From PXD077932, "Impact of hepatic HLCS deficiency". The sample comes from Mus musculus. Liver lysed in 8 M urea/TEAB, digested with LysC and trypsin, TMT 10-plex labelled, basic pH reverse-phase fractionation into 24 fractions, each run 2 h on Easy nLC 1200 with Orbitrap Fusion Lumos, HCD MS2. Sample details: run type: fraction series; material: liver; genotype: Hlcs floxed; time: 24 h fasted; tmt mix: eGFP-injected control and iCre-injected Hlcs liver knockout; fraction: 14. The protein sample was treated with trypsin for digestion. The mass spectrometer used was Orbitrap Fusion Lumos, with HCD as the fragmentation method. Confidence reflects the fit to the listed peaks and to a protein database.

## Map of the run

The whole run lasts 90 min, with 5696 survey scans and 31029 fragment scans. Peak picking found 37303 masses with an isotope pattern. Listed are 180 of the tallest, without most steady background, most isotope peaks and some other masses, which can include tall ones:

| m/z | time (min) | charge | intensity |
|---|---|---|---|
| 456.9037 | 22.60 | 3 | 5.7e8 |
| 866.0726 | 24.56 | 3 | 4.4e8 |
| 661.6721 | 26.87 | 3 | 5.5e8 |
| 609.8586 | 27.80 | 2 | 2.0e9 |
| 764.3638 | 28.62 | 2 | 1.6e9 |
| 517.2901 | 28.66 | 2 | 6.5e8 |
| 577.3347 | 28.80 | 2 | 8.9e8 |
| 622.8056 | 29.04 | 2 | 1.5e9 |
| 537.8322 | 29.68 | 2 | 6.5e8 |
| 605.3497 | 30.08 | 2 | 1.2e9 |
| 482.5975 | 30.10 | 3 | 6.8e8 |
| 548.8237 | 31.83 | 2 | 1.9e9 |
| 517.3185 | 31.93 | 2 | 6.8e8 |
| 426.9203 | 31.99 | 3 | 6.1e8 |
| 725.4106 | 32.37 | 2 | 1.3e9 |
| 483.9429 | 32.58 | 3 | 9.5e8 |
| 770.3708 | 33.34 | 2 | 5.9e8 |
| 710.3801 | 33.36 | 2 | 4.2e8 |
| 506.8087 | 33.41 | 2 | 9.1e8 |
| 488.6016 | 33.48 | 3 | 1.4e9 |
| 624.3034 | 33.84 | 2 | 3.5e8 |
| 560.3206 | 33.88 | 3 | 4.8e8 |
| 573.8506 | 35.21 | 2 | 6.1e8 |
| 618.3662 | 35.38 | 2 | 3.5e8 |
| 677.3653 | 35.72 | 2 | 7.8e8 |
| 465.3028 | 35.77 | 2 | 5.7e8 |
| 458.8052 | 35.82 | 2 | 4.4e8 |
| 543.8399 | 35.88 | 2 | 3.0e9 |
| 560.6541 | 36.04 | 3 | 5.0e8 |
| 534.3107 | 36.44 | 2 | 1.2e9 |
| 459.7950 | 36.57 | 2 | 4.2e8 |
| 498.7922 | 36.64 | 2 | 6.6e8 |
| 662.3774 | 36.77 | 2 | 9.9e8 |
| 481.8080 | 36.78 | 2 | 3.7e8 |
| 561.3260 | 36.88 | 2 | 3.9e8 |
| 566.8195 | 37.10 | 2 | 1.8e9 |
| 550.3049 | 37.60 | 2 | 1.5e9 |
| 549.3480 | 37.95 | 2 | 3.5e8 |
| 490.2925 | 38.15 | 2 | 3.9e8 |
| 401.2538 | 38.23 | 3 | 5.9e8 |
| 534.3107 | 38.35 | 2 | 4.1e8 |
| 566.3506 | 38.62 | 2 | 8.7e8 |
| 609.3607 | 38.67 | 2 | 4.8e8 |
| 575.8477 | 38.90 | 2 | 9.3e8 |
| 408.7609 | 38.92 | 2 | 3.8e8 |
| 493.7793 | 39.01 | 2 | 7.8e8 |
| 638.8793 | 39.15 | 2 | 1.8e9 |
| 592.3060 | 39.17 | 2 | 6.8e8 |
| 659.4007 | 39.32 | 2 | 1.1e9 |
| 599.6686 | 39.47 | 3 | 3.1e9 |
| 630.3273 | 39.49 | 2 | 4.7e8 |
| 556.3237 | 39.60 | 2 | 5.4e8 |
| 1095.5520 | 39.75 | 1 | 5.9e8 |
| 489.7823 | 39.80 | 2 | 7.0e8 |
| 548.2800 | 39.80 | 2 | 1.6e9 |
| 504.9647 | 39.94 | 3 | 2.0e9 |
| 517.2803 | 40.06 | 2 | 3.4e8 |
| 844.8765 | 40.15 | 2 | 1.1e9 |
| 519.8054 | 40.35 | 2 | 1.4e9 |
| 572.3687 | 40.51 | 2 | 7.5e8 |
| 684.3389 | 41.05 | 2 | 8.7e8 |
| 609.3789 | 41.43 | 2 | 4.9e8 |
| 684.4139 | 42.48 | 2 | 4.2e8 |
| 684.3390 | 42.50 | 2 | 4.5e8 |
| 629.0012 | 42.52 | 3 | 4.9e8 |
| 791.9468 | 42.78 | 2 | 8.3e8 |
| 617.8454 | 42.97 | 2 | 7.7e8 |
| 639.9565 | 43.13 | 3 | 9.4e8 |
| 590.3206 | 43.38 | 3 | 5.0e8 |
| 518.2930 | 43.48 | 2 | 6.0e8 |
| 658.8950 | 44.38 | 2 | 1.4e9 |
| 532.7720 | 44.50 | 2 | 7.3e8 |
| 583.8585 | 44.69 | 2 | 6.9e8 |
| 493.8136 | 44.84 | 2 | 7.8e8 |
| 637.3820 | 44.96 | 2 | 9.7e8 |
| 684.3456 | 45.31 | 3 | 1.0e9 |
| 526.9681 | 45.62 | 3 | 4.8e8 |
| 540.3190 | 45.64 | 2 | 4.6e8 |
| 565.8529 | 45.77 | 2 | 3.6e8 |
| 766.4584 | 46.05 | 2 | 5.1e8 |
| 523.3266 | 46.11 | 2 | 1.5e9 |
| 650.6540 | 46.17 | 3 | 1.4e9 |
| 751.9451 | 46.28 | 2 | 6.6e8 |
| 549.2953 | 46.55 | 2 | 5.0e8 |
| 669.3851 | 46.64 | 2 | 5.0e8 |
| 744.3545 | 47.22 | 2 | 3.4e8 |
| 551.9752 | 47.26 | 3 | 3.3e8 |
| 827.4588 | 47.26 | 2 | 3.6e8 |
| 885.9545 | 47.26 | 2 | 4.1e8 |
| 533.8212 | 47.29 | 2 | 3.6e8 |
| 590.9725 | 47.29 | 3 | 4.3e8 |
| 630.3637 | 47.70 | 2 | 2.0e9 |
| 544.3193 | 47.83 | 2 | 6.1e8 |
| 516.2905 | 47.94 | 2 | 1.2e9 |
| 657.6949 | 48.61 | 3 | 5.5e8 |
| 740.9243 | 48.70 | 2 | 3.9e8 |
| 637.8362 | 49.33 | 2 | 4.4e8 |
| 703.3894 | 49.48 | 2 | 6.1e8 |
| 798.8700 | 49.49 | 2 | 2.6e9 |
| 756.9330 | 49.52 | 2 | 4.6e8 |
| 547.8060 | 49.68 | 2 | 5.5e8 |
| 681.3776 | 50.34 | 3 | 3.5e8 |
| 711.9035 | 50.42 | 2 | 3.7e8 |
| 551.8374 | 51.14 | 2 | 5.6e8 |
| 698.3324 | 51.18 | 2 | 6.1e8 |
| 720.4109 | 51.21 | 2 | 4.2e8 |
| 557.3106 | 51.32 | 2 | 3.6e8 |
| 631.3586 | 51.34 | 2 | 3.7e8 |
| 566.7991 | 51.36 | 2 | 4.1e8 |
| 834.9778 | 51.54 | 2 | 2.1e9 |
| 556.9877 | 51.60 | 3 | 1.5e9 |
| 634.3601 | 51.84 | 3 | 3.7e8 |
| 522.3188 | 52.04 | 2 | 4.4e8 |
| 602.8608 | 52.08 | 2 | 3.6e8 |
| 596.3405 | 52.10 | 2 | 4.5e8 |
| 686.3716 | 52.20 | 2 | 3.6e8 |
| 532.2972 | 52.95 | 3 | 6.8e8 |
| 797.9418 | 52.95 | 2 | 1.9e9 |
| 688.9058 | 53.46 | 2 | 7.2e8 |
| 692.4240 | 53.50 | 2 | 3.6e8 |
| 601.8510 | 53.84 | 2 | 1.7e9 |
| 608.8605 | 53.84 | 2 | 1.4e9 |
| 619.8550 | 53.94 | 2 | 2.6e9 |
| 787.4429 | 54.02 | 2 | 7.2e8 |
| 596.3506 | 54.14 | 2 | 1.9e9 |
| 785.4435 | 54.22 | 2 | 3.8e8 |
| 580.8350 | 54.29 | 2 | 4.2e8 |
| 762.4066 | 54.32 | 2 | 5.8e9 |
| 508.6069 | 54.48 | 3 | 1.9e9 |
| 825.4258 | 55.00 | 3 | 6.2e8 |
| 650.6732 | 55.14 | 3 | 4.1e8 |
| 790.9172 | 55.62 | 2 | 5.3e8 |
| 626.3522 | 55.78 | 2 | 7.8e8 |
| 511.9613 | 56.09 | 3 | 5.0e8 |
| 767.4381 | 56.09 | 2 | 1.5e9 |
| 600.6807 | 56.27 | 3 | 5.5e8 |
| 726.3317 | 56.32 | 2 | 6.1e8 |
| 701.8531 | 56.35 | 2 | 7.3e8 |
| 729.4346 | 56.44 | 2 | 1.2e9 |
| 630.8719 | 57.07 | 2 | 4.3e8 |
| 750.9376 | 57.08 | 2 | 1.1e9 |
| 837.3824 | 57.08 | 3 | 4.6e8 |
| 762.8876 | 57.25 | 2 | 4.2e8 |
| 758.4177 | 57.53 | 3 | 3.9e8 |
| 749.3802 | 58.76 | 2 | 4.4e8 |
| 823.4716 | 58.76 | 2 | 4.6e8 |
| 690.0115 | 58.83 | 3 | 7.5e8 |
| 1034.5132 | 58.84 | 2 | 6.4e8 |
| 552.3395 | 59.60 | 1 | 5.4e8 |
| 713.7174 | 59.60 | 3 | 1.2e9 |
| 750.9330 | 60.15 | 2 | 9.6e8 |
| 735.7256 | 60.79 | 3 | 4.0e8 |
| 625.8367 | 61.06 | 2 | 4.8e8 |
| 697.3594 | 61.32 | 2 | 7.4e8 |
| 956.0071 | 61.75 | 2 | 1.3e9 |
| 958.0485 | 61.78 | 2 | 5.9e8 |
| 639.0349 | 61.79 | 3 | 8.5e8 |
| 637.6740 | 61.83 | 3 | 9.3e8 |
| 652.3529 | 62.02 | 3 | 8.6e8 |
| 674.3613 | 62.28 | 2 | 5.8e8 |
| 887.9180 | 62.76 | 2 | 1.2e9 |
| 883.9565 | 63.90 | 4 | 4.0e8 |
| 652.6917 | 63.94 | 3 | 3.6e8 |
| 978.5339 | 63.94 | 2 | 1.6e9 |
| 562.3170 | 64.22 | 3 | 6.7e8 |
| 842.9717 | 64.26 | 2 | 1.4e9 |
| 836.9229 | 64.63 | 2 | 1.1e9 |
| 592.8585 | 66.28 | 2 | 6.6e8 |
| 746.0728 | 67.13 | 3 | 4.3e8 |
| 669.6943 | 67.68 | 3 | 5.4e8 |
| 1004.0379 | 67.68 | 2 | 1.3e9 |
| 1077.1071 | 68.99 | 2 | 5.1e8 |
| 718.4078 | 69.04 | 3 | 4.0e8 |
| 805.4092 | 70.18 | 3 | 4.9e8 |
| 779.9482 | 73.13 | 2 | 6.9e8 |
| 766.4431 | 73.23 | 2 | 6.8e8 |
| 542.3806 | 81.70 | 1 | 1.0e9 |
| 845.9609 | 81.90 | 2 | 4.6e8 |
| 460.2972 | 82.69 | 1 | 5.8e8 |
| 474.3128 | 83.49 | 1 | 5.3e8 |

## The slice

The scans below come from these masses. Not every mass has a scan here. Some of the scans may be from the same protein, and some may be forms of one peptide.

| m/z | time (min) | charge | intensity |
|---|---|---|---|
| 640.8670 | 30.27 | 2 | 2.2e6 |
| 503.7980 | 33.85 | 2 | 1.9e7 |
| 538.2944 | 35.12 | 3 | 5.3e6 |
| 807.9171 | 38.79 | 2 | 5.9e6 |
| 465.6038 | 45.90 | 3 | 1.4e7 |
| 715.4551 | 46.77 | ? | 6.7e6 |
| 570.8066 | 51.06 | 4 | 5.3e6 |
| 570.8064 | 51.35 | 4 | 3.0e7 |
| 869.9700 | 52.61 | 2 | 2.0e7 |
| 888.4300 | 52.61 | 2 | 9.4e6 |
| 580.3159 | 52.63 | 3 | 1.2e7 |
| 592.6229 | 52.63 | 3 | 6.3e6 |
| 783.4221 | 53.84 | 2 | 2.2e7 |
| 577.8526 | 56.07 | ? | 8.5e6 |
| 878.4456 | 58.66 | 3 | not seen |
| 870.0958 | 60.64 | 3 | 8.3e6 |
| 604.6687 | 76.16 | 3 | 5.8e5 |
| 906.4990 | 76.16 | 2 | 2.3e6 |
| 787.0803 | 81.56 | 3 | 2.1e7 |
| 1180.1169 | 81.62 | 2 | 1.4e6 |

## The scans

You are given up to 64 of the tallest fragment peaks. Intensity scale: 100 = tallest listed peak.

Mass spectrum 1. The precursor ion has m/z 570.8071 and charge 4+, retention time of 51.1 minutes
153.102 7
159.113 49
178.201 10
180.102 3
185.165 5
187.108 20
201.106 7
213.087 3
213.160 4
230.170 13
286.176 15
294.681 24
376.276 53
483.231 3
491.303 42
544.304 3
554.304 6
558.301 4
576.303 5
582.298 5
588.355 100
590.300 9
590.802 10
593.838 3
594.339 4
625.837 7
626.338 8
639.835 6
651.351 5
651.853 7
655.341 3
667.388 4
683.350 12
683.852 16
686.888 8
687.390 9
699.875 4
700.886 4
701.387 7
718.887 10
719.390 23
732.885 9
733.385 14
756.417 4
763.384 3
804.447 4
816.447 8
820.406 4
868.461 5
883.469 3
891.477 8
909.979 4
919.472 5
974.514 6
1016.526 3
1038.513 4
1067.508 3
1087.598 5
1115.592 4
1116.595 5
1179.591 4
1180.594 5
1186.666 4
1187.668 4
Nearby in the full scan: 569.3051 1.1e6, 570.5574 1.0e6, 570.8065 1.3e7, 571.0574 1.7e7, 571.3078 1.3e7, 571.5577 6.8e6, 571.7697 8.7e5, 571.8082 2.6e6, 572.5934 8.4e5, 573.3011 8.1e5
Fragment ions: 588.355 is y3 | 376.276 is y1 | 159.113 is a2 | 491.303 is y2 | 294.681 is y3 2+ | 719.390 is y4 | 187.108 is b2 | 683.852 is b13 2+ M+1 | 286.176 is b3 | 733.385 is b14 2+ M+1 | 230.170 is cleaved tag | 683.350 is b13 2+ | 732.885 is b14 2+ | 816.447 is y5 | 701.387 is y4-H2O | 185.165 is int(VL-CO) | 213.160 is int(VL) | 213.087 is int(PD) | 883.469 is b8
Peptide: SVVLM[+15.9949]SHLGRPDGVPMPDK[+229.1629] 95%
Protein: Phosphoglycerate kinase 1 (Pgk1, P09411)

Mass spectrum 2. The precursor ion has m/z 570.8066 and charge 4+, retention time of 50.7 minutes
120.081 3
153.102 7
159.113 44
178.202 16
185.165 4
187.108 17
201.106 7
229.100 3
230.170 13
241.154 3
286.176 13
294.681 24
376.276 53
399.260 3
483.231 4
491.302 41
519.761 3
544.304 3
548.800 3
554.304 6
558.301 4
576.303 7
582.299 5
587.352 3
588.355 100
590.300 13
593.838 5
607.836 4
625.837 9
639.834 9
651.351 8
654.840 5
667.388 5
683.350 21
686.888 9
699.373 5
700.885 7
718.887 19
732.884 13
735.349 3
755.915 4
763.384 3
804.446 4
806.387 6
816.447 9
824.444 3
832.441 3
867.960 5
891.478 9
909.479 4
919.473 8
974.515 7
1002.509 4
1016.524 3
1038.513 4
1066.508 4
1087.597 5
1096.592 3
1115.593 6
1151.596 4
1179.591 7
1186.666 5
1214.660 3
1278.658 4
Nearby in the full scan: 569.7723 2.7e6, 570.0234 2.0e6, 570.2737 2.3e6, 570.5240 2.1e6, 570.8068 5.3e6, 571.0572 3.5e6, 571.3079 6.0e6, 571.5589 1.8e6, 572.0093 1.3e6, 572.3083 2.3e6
The same precursor as scan 1 and at about the same time. Recurring here: scan 1's b3, b13 2+, b14 2+, y1, y2, y3, y3 2+ and y5.
Fragment ions: 588.355 is y3 | 376.276 is y1 | 159.113 is a2 | 491.302 is y2 | 294.681 is y3 2+ | 683.350 is b13 2+ | 187.108 is b2 | 732.884 is b14 2+ | 230.170 is cleaved tag | 286.176 is b3 | 816.447 is y5 | 201.106 is int(PM-CO) | 654.840 is b12 2+ | 699.373 is y11 2+ | 867.960 is y14 2+ | 755.915 is y12 2+ | 548.800 is b10 2+ | 399.260 is b4 | 1096.592 is b10 | 824.444 is y13 2+ | 229.100 is int(PM)
Peptide: SVVLM[+15.9949]SHLGRPDGVPMPDK[+229.1629] 99%
Protein: Phosphoglycerate kinase 1 (Pgk1, P09411)

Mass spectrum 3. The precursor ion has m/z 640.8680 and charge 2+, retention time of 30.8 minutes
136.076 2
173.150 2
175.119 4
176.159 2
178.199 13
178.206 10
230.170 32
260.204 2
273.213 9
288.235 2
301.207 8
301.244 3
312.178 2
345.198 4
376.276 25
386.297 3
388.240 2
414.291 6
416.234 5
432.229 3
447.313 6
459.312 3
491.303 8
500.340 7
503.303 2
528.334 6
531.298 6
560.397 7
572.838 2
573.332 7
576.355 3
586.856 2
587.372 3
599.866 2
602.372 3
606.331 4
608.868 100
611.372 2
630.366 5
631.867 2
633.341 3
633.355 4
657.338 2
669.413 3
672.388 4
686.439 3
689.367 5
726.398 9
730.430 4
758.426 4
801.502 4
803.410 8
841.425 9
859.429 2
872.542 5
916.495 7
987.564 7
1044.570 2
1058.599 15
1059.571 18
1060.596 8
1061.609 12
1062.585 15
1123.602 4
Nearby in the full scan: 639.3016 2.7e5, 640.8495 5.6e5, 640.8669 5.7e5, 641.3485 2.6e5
Fragment ions: 608.868 is p-CH4SO 2+ | 230.170 is cleaved tag | 376.276 is y1 | 531.298 is b3 | 872.542 is y6-CH4SO | 630.366 is b4 | 758.426 is b5 | 633.355 is y3-H2O | 345.198 is b1 | 730.430 is a5 | 602.372 is a4 | 432.229 is b2 | 686.439 is y4-CH4SO | 459.312 is y2-CH4SO | 587.372 is y3-CH4SO | 631.867 is p-H2O 2+ | 503.303 is a3
Peptide: [+229.1629]-DSVVQM[+15.9949]K[+229.1629] 80%
Protein: HEAT repeat-containing protein 5A (Heatr5a, Q5PRF0), if the peptide is right

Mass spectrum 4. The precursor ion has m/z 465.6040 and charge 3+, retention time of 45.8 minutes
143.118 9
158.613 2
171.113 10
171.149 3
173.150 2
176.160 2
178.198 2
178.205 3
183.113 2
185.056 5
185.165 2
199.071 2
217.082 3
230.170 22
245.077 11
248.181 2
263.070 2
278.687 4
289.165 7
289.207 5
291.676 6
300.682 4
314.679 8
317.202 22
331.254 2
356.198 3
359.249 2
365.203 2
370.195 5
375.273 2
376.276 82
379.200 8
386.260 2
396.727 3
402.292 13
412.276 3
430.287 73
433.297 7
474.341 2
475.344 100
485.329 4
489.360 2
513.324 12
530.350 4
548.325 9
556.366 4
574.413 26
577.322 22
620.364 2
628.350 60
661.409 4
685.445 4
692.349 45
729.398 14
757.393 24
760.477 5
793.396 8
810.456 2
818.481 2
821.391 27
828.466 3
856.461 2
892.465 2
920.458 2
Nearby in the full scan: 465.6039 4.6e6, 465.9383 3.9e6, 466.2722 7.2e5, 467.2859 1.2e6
Fragment ions: 475.344 is y2 | 376.276 is y1 | 430.287 is b2 | 628.350 is b4-CH4SO | 692.349 is b4 | 821.391 is b5 | 574.413 is y3 | 757.393 is b5-CH4SO | 230.170 is cleaved tag | 577.322 is b3 | 317.202 is b1 | 402.292 is a2 | 513.324 is b3-CH4SO | 245.077 is int(DE) | 793.396 is a5 | 289.207 is a1 | 685.445 is y4-H2O | 412.276 is b2-H2O | 217.082 is int(DE-CO) | 818.481 is y5 | 856.461 is b6-CH4SO | 359.249 is y1-NH3 | 920.458 is b6 | 263.070 is int(M[+15.9949]D) | 892.465 is a6
Peptide: [+229.1629]-SLM[+15.9949]DEVVK[+229.1629] 99%
Protein: Phosphoglycerate kinase 1 (Pgk1, P09411)

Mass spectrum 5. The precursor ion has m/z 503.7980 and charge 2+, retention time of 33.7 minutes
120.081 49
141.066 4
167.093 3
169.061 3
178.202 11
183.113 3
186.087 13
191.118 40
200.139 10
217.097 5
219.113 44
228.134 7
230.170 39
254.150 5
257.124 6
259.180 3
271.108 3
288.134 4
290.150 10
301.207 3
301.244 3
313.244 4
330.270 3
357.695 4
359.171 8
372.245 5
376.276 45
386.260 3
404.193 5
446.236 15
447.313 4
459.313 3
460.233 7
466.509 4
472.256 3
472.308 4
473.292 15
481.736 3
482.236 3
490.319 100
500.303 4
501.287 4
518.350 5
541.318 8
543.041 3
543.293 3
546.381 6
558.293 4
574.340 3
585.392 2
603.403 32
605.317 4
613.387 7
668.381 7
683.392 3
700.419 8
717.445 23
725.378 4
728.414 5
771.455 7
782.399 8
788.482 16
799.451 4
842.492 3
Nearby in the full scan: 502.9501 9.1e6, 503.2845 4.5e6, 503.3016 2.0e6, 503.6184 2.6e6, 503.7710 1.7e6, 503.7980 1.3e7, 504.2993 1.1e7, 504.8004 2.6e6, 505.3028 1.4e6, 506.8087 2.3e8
Fragment ions: 490.319 is y2 | 120.081 is imm. F | 376.276 is y1 | 219.113 is b2 | 191.118 is a2 | 230.170 is cleaved tag | 603.403 is y3 | 717.445 is y4 | 788.482 is y5 | 473.292 is y2-NH3 | 186.087 is int(AN) | 200.139 is int(NI-CO) | 290.150 is b3 | 700.419 is y4-NH3 | 771.455 is y5-NH3 | 228.134 is int(NI) | 257.124 is int(AAN) | 404.193 is b4 | 472.308 is y2-H2O | 842.492 is y6-NH3 | 585.392 is y3-H2O
Peptide: FAANINK[+229.1629] 98%
Protein: Aspartate--tRNA ligase, cytoplasmic (Dars1, Q922B2)

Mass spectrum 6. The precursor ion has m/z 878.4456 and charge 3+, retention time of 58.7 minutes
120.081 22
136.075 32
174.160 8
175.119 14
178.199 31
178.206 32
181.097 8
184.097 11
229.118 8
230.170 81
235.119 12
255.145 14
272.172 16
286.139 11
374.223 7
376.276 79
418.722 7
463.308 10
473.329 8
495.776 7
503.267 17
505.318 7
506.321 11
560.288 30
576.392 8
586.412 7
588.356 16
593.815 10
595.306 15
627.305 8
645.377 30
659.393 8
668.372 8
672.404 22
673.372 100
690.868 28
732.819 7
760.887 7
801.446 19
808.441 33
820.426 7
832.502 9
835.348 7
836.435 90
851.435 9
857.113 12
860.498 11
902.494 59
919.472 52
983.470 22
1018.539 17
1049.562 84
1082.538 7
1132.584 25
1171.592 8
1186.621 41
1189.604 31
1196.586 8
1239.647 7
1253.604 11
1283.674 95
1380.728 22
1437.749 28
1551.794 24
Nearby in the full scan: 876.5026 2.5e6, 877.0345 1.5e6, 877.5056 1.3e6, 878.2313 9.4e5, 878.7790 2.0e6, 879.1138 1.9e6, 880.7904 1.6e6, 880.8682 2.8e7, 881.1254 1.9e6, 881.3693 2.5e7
Fragment ions: 673.372 is b5 | 1283.674 is y11 | 836.435 is b6 | 1049.562 is y9 | 230.170 is cleaved tag | 902.494 is y8 | 919.472 is b7-CH4SO | 1186.621 is y10 | 808.441 is a6 | 136.075 is imm. Y | 1189.604 is b10-CH4SO | 645.377 is a5 | 560.288 is b4 | 1437.749 is y13 | 690.868 is y12 2+ | 1132.584 is b9-CH4SO | 1551.794 is y14 | 1380.728 is y12 | 120.081 is imm. F | 672.404 is y6 | 983.470 is b7 | 801.446 is y7 | 503.267 is b3 | 1018.539 is b8-CH4SO | 272.172 is y2 | 255.145 is y2-NH3 | 175.119 is y1 | 857.113 is p-CH4SO 3+ | 235.119 is int(PH) | 1253.604 is b10 | 593.815 is y10 2+ | 1196.586 is b9 | 1082.538 is b8 | 374.223 is b2
Peptide: [+229.1629]-GSEGLYM[+15.9949]VNGPPHFTESTVLPR 99%
Protein: Eukaryotic translation initiation factor 2A (Eif2a, Q8BJW6)

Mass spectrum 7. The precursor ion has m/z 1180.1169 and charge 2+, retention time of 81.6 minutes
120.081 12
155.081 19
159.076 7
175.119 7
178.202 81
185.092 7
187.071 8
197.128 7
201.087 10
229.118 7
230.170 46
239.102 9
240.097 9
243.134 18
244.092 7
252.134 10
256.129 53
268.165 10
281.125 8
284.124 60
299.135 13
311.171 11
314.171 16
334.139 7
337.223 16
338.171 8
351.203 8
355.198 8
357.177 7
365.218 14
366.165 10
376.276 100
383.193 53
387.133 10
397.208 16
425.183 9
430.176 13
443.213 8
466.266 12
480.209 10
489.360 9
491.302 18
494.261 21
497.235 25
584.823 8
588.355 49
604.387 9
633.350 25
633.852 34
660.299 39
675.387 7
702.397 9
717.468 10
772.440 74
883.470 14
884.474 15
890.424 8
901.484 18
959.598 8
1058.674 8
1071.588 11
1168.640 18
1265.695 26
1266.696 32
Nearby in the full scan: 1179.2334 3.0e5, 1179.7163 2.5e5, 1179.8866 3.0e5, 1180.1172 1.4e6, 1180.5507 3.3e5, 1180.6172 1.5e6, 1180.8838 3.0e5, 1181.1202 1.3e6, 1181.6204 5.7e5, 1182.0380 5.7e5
Fragment ions: 376.276 is y1 | 230.170 is cleaved tag | 491.302 is y2 | 243.134 is b2 | 314.171 is b3 | 717.468 is y4 | 604.387 is y3 | 959.598 is y6 | 1058.674 is y7 | 443.213 is b4
Peptide: IEAELQDIC[+57.0215]NDVLELLDK[+229.1629] 99%
Protein: 14-3-3 protein beta/alpha (Ywhab, Q9CQV8)

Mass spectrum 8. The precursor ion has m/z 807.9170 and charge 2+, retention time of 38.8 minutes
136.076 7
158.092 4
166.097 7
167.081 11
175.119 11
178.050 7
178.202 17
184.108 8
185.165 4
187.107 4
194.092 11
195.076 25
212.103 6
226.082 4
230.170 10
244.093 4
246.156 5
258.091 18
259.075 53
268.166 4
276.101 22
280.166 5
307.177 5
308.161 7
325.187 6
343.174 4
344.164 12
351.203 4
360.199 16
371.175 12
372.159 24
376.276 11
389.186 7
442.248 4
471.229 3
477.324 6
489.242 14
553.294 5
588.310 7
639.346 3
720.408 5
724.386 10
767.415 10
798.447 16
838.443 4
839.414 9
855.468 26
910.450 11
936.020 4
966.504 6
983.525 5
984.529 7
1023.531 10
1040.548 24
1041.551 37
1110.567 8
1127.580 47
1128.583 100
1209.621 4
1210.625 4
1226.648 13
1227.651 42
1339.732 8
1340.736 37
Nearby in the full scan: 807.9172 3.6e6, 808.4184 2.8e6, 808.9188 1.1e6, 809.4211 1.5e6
Fragment ions: 259.075 is b2-NH3 | 1127.580 is y11 | 855.468 is y8 | 372.159 is b3-NH3 | 1040.548 is y10 | 276.101 is b2 | 258.091 is b2-H2O | 798.447 is y7 | 360.199 is y3 | 489.242 is y4 | 1226.648 is y12 | 371.175 is b3-H2O | 175.119 is y1 | 1023.531 is y10-NH3 | 1339.732 is y13 | 588.310 is y5 | 389.186 is b3 | 325.187 is b3-CH4SO | 212.103 is b2-CH4SO | 966.504 is y9-NH3 | 553.294 is int(PLVEN) | 983.525 is y9 | 246.156 is y2 | 838.443 is y8-NH3 | 268.166 is int(GPL) | 343.174 is y3-NH3 | 158.092 is y1-NH3 | 226.082 is int(EN-H2O) | 244.093 is int(EN) | 1210.625 is y12-NH3 M+1 | 1209.621 is y12-NH3 | 187.107 is int(VS) | 471.229 is b4-NH3
Peptide: QM[+15.9949]LVSGQGPLVENAR 99%
Protein: Haloacid dehalogenase-like hydrolase domain-containing 5 (Hdhd5, Q91WM2)

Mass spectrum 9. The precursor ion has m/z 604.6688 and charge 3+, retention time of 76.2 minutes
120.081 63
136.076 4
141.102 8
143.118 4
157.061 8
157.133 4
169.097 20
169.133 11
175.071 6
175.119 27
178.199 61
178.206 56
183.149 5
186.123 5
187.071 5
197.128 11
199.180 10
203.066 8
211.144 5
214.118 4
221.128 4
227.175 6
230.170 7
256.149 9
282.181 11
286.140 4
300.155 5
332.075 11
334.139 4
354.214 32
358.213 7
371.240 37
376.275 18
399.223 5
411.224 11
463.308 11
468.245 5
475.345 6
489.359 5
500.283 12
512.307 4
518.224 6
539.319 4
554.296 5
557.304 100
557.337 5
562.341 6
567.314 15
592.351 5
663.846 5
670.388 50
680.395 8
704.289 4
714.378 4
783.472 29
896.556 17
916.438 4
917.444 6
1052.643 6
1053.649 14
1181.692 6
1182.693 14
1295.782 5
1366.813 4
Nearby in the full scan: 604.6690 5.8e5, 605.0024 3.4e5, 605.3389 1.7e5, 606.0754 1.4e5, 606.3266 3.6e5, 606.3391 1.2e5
Fragment ions: 557.304 is y5 | 120.081 is imm. F | 670.388 is y6 | 371.240 is y3 | 354.214 is y3-NH3 | 783.472 is y7 | 175.119 is y1 | 169.097 is int(PA) | 896.556 is y8 | 567.314 is int(PAIEGV) | 500.283 is y4 | 282.181 is int(PAI) | 411.224 is int(PAIE) | 169.133 is int(PV-CO) | 197.128 is int(PV) | 199.180 is int(LL-CO) | 203.066 is b2 | 141.102 is int(PA-CO) | 518.224 is b5 | 1052.643 is y10 | 1181.692 is y11 | 227.175 is int(LL) | 175.071 is a2 | 300.155 is int(IEG) | 186.123 is y3 2+ | 187.071 is int(EG) | 399.223 is int(IEGV) | 468.245 is int(PAIEG) | 916.438 is b9 | 286.140 is int(EGV)
Peptide: SDFPAIEGVLLLGEPVR 99%
Protein: Haloacid dehalogenase-like hydrolase domain-containing 5 (Hdhd5, Q91WM2)

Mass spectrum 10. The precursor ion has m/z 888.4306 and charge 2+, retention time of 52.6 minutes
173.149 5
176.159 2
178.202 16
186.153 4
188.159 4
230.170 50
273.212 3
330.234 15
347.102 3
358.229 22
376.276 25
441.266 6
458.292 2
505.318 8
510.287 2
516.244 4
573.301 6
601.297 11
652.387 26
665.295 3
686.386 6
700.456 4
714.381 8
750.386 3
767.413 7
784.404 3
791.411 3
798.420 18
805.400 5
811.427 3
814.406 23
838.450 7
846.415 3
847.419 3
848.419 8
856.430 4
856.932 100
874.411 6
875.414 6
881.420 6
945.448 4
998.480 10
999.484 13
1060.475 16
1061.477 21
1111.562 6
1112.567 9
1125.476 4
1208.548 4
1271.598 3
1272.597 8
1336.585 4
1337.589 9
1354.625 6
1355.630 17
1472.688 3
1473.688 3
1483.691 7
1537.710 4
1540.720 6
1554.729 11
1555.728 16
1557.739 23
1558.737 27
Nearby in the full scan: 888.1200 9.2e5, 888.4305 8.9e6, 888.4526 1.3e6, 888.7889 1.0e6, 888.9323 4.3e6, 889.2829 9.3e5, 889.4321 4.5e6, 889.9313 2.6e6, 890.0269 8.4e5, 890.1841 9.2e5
Fragment ions: 230.170 is cleaved tag | 652.387 is y3 | 376.276 is y1 | 358.229 is b1 | 1061.477 is b7-CH4SO M+1 | 1060.475 is b7-CH4SO | 330.234 is a1 | 601.297 is b3-CH4SO | 998.480 is y6 | 714.381 is b4-CH4SO | 505.318 is y2 | 838.450 is y5 | 767.413 is y4 | 441.266 is b2-CH4SO | 875.414 is b5-CH4SO M+1 | 874.411 is b5-CH4SO | 1354.625 is y9-CH4SO | 1111.562 is y7 | 1336.585 is b9-CH4SO | 856.430 is p-CH4SO 2+ | 945.448 is b6-CH4SO | 665.295 is b3 | 1271.598 is y8 | 750.386 is y4-NH3
Peptide: [+229.1629]-QM[+15.9949]C[+57.0215]IC[+57.0215]ADFEK[+229.1629] 99%
Protein: Aspartate--tRNA ligase, cytoplasmic (Dars1, Q922B2)

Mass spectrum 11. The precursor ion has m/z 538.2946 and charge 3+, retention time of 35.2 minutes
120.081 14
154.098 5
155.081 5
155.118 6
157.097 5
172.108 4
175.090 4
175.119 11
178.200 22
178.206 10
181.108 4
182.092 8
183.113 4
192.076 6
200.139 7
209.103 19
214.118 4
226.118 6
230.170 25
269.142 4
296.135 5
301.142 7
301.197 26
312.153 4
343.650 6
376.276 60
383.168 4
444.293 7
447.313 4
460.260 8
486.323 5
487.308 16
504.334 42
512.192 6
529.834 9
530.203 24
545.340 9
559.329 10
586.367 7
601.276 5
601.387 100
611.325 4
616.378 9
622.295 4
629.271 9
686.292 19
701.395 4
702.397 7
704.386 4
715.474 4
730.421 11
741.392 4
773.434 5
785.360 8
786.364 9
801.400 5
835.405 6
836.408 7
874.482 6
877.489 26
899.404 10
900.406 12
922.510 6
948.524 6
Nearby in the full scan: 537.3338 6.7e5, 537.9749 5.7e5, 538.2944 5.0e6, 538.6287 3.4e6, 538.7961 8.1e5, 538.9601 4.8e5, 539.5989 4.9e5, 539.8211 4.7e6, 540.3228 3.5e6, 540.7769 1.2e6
Fragment ions: 601.387 is y3 | 376.276 is y1 | 504.334 is y2 | 301.197 is y3 2+ | 230.170 is cleaved tag | 530.203 is b5 | 686.292 is b7 | 209.103 is b2 | 487.308 is y2-NH3 | 899.404 is b9 | 629.271 is b6 | 785.360 is b8 | 835.405 is b9-CH4SO | 226.118 is int(PQ) | 343.650 is b7 2+ | 512.192 is b5-H2O | 296.135 is b3 | 601.276 is a6 | 157.097 is int(VG) | 486.323 is y2-H2O | 383.168 is b4 | 622.295 is b7-CH4SO | 181.108 is a2 | 214.118 is int(VN)
Peptide: AHSSM[+15.9949]VGVNLPQK[+229.1629] 99%
Protein: Phosphoglycerate kinase 1 (Pgk1, P09411)

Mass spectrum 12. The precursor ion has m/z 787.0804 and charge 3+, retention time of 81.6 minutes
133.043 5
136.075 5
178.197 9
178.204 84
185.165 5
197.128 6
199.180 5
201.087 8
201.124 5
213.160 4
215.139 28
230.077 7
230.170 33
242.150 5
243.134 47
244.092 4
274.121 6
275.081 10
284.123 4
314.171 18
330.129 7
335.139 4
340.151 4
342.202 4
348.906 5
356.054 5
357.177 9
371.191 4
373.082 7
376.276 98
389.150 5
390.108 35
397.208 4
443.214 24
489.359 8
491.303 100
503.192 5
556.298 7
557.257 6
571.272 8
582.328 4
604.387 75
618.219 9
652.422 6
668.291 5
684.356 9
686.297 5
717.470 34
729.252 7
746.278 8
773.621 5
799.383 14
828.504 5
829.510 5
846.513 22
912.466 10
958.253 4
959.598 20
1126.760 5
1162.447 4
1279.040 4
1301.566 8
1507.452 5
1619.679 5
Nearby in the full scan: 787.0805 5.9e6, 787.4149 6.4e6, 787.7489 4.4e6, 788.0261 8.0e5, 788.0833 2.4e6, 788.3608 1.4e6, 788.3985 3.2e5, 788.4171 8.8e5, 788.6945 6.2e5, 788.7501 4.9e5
Same neutral mass as scan 7, in a different charge state and at about the same time. The peaks in common include scan 7's b2, b3, b4, y1, y2, y3, y4 and y6.
Fragment ions: 491.303 is y2 | 376.276 is y1 | 604.387 is y3 | 243.134 is b2 | 390.108 is int(C[+57.0215]ND) | 717.470 is y4 | 230.170 is cleaved tag | 215.139 is a2 | 443.214 is b4 | 846.513 is y5 | 959.598 is y6 | 314.171 is b3 | 799.383 is b7 | 275.081 is int(C[+57.0215]N) | 912.466 is b8 | 357.177 is int(LQD) | 684.356 is b6 | 1301.566 is b11 | 201.087 is int(EA) | 556.298 is b5 | 330.129 is int(EAE) | 230.077 is int(ND) | 274.121 is int(IC[+57.0215]) | 389.150 is int(DIC[+57.0215]) | 185.165 is int(VL-CO) | 133.043 is imm. C(cam) | 503.192 is int(DIC[+57.0215]N) | 828.504 is y5-H2O | 242.150 is int(LQ) | 244.092 is int(QD) | 213.160 is int(VL) | 371.191 is int(ELQ) | 342.202 is int(VLE)
Peptide: IEAELQDIC[+57.0215]NDVLELLDK[+229.1629] 99%
Protein: 14-3-3 protein beta/alpha (Ywhab, Q9CQV8)

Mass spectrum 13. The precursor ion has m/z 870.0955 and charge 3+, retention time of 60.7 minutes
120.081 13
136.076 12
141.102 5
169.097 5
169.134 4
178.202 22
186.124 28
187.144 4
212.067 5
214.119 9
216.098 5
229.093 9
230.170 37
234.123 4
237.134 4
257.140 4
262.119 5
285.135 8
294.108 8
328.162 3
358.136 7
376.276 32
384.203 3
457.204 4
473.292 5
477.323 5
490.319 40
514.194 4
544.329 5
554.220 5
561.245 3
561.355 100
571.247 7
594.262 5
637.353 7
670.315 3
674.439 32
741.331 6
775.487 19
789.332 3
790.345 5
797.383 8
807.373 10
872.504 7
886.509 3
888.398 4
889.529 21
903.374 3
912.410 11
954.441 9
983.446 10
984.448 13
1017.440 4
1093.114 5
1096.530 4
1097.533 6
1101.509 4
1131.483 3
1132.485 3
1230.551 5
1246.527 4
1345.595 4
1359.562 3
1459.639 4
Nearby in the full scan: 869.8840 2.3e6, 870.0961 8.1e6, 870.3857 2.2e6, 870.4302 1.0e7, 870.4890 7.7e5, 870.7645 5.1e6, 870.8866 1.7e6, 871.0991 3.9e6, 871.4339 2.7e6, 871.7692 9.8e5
Fragment ions: 561.355 is y3 | 490.319 is y2 | 230.170 is cleaved tag | 376.276 is y1 | 674.439 is y4 | 186.124 is a2 | 889.529 is y6 | 775.487 is y5 | 120.081 is imm. F | 807.373 is b7 | 214.119 is b2 | 954.441 is b8 | 229.093 is int(NN) | 285.135 is int(HF) | 872.504 is y6-NH3 | 571.247 is b5 | 358.136 is int(NNE) | 216.098 is int(NT) | 554.220 is b5-NH3 | 544.329 is y3-NH3 | 1230.551 is b10 | 790.345 is b7-NH3 | 262.119 is int(NF) | 473.292 is y2-NH3 | 457.204 is int(VNNE) | 1101.509 is b9 | 257.140 is int(HF-CO) | 234.123 is int(NF-CO) | 237.134 is int(VH) | 384.203 is int(VHF) | 561.245 is int(HFFE) | 670.315 is b6 | 328.162 is b3
Peptide: NVNNEVHFFENNNFNTIANK[+229.1629] 99%
Protein: Eukaryotic translation initiation factor 2A (Eif2a, Q8BJW6)

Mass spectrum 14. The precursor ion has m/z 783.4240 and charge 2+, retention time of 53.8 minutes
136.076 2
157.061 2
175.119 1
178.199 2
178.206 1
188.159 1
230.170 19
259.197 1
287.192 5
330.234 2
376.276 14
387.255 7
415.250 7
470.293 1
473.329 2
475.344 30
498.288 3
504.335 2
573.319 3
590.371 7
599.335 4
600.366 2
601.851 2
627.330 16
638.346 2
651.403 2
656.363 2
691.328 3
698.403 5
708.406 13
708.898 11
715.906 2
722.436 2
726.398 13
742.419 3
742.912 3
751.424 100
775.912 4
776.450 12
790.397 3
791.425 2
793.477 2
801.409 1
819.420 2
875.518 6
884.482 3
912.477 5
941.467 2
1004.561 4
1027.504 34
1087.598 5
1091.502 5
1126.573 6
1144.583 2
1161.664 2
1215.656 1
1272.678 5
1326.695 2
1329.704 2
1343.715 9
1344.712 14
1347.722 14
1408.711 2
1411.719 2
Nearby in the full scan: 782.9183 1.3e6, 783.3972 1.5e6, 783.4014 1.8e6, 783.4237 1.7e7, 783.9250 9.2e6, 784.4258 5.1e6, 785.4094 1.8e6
Fragment ions: 751.424 is p-CH4SO 2+ | 1027.504 is b7-CH4SO | 475.344 is y2 | 230.170 is cleaved tag | 627.330 is b4-CH4SO | 376.276 is y1 | 726.398 is b5-CH4SO | 776.450 is y4 | 590.371 is y3 | 415.250 is b2 | 387.255 is a2 | 1126.573 is b8-CH4SO | 875.518 is y5 | 912.477 is b6-CH4SO | 1091.502 is b7 | 1087.598 is y7-CH4SO | 287.192 is b1 | 1004.561 is y6 | 691.328 is b4 | 790.397 is b5 | 498.288 is b3-CH4SO | 1215.656 is y8-CH4SO | 259.197 is a1
Peptide: [+229.1629]-GQM[+15.9949]EVWDVK[+229.1629] 99%
Protein: Eukaryotic translation initiation factor 2A (Eif2a, Q8BJW6)

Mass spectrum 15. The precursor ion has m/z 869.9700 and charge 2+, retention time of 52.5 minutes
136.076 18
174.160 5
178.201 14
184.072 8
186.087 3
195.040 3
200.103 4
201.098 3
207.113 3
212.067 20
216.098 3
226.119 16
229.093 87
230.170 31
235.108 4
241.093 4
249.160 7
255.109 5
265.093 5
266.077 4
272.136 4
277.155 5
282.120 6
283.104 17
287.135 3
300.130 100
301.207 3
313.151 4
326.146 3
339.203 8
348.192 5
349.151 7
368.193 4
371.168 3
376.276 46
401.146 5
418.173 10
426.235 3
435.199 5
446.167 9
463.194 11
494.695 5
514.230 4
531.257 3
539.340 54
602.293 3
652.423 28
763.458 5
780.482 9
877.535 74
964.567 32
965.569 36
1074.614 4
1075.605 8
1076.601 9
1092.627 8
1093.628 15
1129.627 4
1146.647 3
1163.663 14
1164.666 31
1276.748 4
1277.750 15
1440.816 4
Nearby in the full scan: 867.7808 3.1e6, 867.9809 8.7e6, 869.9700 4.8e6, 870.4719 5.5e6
Fragment ions: 300.130 is b3 | 229.093 is b2 | 877.535 is y5 | 539.340 is y2 | 376.276 is y1 | 965.569 is y6 M+1 | 964.567 is y6 | 230.170 is cleaved tag | 652.423 is y3 | 212.067 is b2-NH3 | 136.076 is imm. Y | 283.104 is b3-NH3 | 226.119 is int(PQ) | 1163.663 is y8 | 463.194 is b4 | 1076.601 is y7-NH3 M+1 | 446.167 is b4-NH3 | 780.482 is y4 | 1092.627 is y7 | 339.203 is int(PQL) | 1075.605 is y7-NH3 | 249.160 is int(YL-CO) | 349.151 is int(NAY) | 282.120 is b3-H2O | 348.192 is int(AYL) | 277.155 is int(YL) | 763.458 is y4-NH3 | 435.199 is a4 | 200.103 is int(AQ) | 1276.748 is y9 | 313.151 is int(QSP) | 235.108 is int(AY) | 1074.614 is y7-H2O | 272.136 is a3 | 201.098 is a2 | 426.235 is int(SPQL) | 287.135 is int(AQS) | 216.098 is int(QS) | 207.113 is int(AY-CO) | 186.087 is int(NA)
Peptide: NNAYLAQSPQLYK[+229.1629] 99%
Protein: Aspartate--tRNA ligase, cytoplasmic (Dars1, Q922B2)

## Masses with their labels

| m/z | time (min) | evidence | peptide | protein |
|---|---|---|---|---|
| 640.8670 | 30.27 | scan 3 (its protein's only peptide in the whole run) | [+229.1629]-DSVVQM[+15.9949]K[+229.1629] (uncertain) | Heatr5a, if the peptide is right (rests on one peptide) |
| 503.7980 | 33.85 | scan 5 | FAANINK[+229.1629] | Dars1 |
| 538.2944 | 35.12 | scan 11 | AHSSM[+15.9949]VGVNLPQK[+229.1629] | Pgk1 |
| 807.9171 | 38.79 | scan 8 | QM[+15.9949]LVSGQGPLVENAR | Hdhd5 |
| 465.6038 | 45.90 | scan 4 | [+229.1629]-SLM[+15.9949]DEVVK[+229.1629] | Pgk1 |
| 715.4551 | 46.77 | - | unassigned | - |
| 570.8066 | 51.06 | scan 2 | SVVLM[+15.9949]SHLGRPDGVPMPDK[+229.1629] | Pgk1 |
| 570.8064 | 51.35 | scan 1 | SVVLM[+15.9949]SHLGRPDGVPMPDK[+229.1629] | Pgk1 |
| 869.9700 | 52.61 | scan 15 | NNAYLAQSPQLYK[+229.1629] | Dars1 |
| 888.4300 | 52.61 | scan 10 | [+229.1629]-QM[+15.9949]C[+57.0215]IC[+57.0215]ADFEK[+229.1629] | Dars1 |
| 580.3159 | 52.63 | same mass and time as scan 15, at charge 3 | NNAYLAQSPQLYK[+229.1629] | Dars1 |
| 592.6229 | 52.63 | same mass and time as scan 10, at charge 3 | [+229.1629]-QM[+15.9949]C[+57.0215]IC[+57.0215]ADFEK[+229.1629] | Dars1 |
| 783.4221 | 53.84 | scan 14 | [+229.1629]-GQM[+15.9949]EVWDVK[+229.1629] | Eif2a |
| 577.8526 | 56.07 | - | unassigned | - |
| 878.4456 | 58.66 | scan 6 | [+229.1629]-GSEGLYM[+15.9949]VNGPPHFTESTVLPR | Eif2a |
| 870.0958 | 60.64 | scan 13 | NVNNEVHFFENNNFNTIANK[+229.1629] | Eif2a |
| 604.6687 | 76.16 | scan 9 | SDFPAIEGVLLLGEPVR | Hdhd5 |
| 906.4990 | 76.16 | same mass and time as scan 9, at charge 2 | SDFPAIEGVLLLGEPVR | Hdhd5 |
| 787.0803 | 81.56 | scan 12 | IEAELQDIC[+57.0215]NDVLELLDK[+229.1629] | Ywhab |
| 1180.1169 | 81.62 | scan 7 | IEAELQDIC[+57.0215]NDVLELLDK[+229.1629] | Ywhab |

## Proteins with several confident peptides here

- Scans 1, 2, 4 and 11: 3 peptides of Phosphoglycerate kinase 1 (Pgk1, P09411). These scans cover residues 57-75, 172-184 and 354-361 of its 417 residues.
- Scans 5, 10 and 15: 3 peptides of Aspartate--tRNA ligase, cytoplasmic (Dars1, Q922B2). These scans cover residues 104-110 and 242-264 of its 501 residues.
- Scans 6, 13 and 14: 3 peptides of Eukaryotic translation initiation factor 2A (Eif2a, Q8BJW6). These scans cover residues 12-33, 145-164 and 339-347 of its 581 residues.
- Scans 8 and 9: 2 peptides of Haloacid dehalogenase-like hydrolase domain-containing 5 (Hdhd5, Q91WM2). These scans cover residues 133-147 and 183-199 of its 419 residues.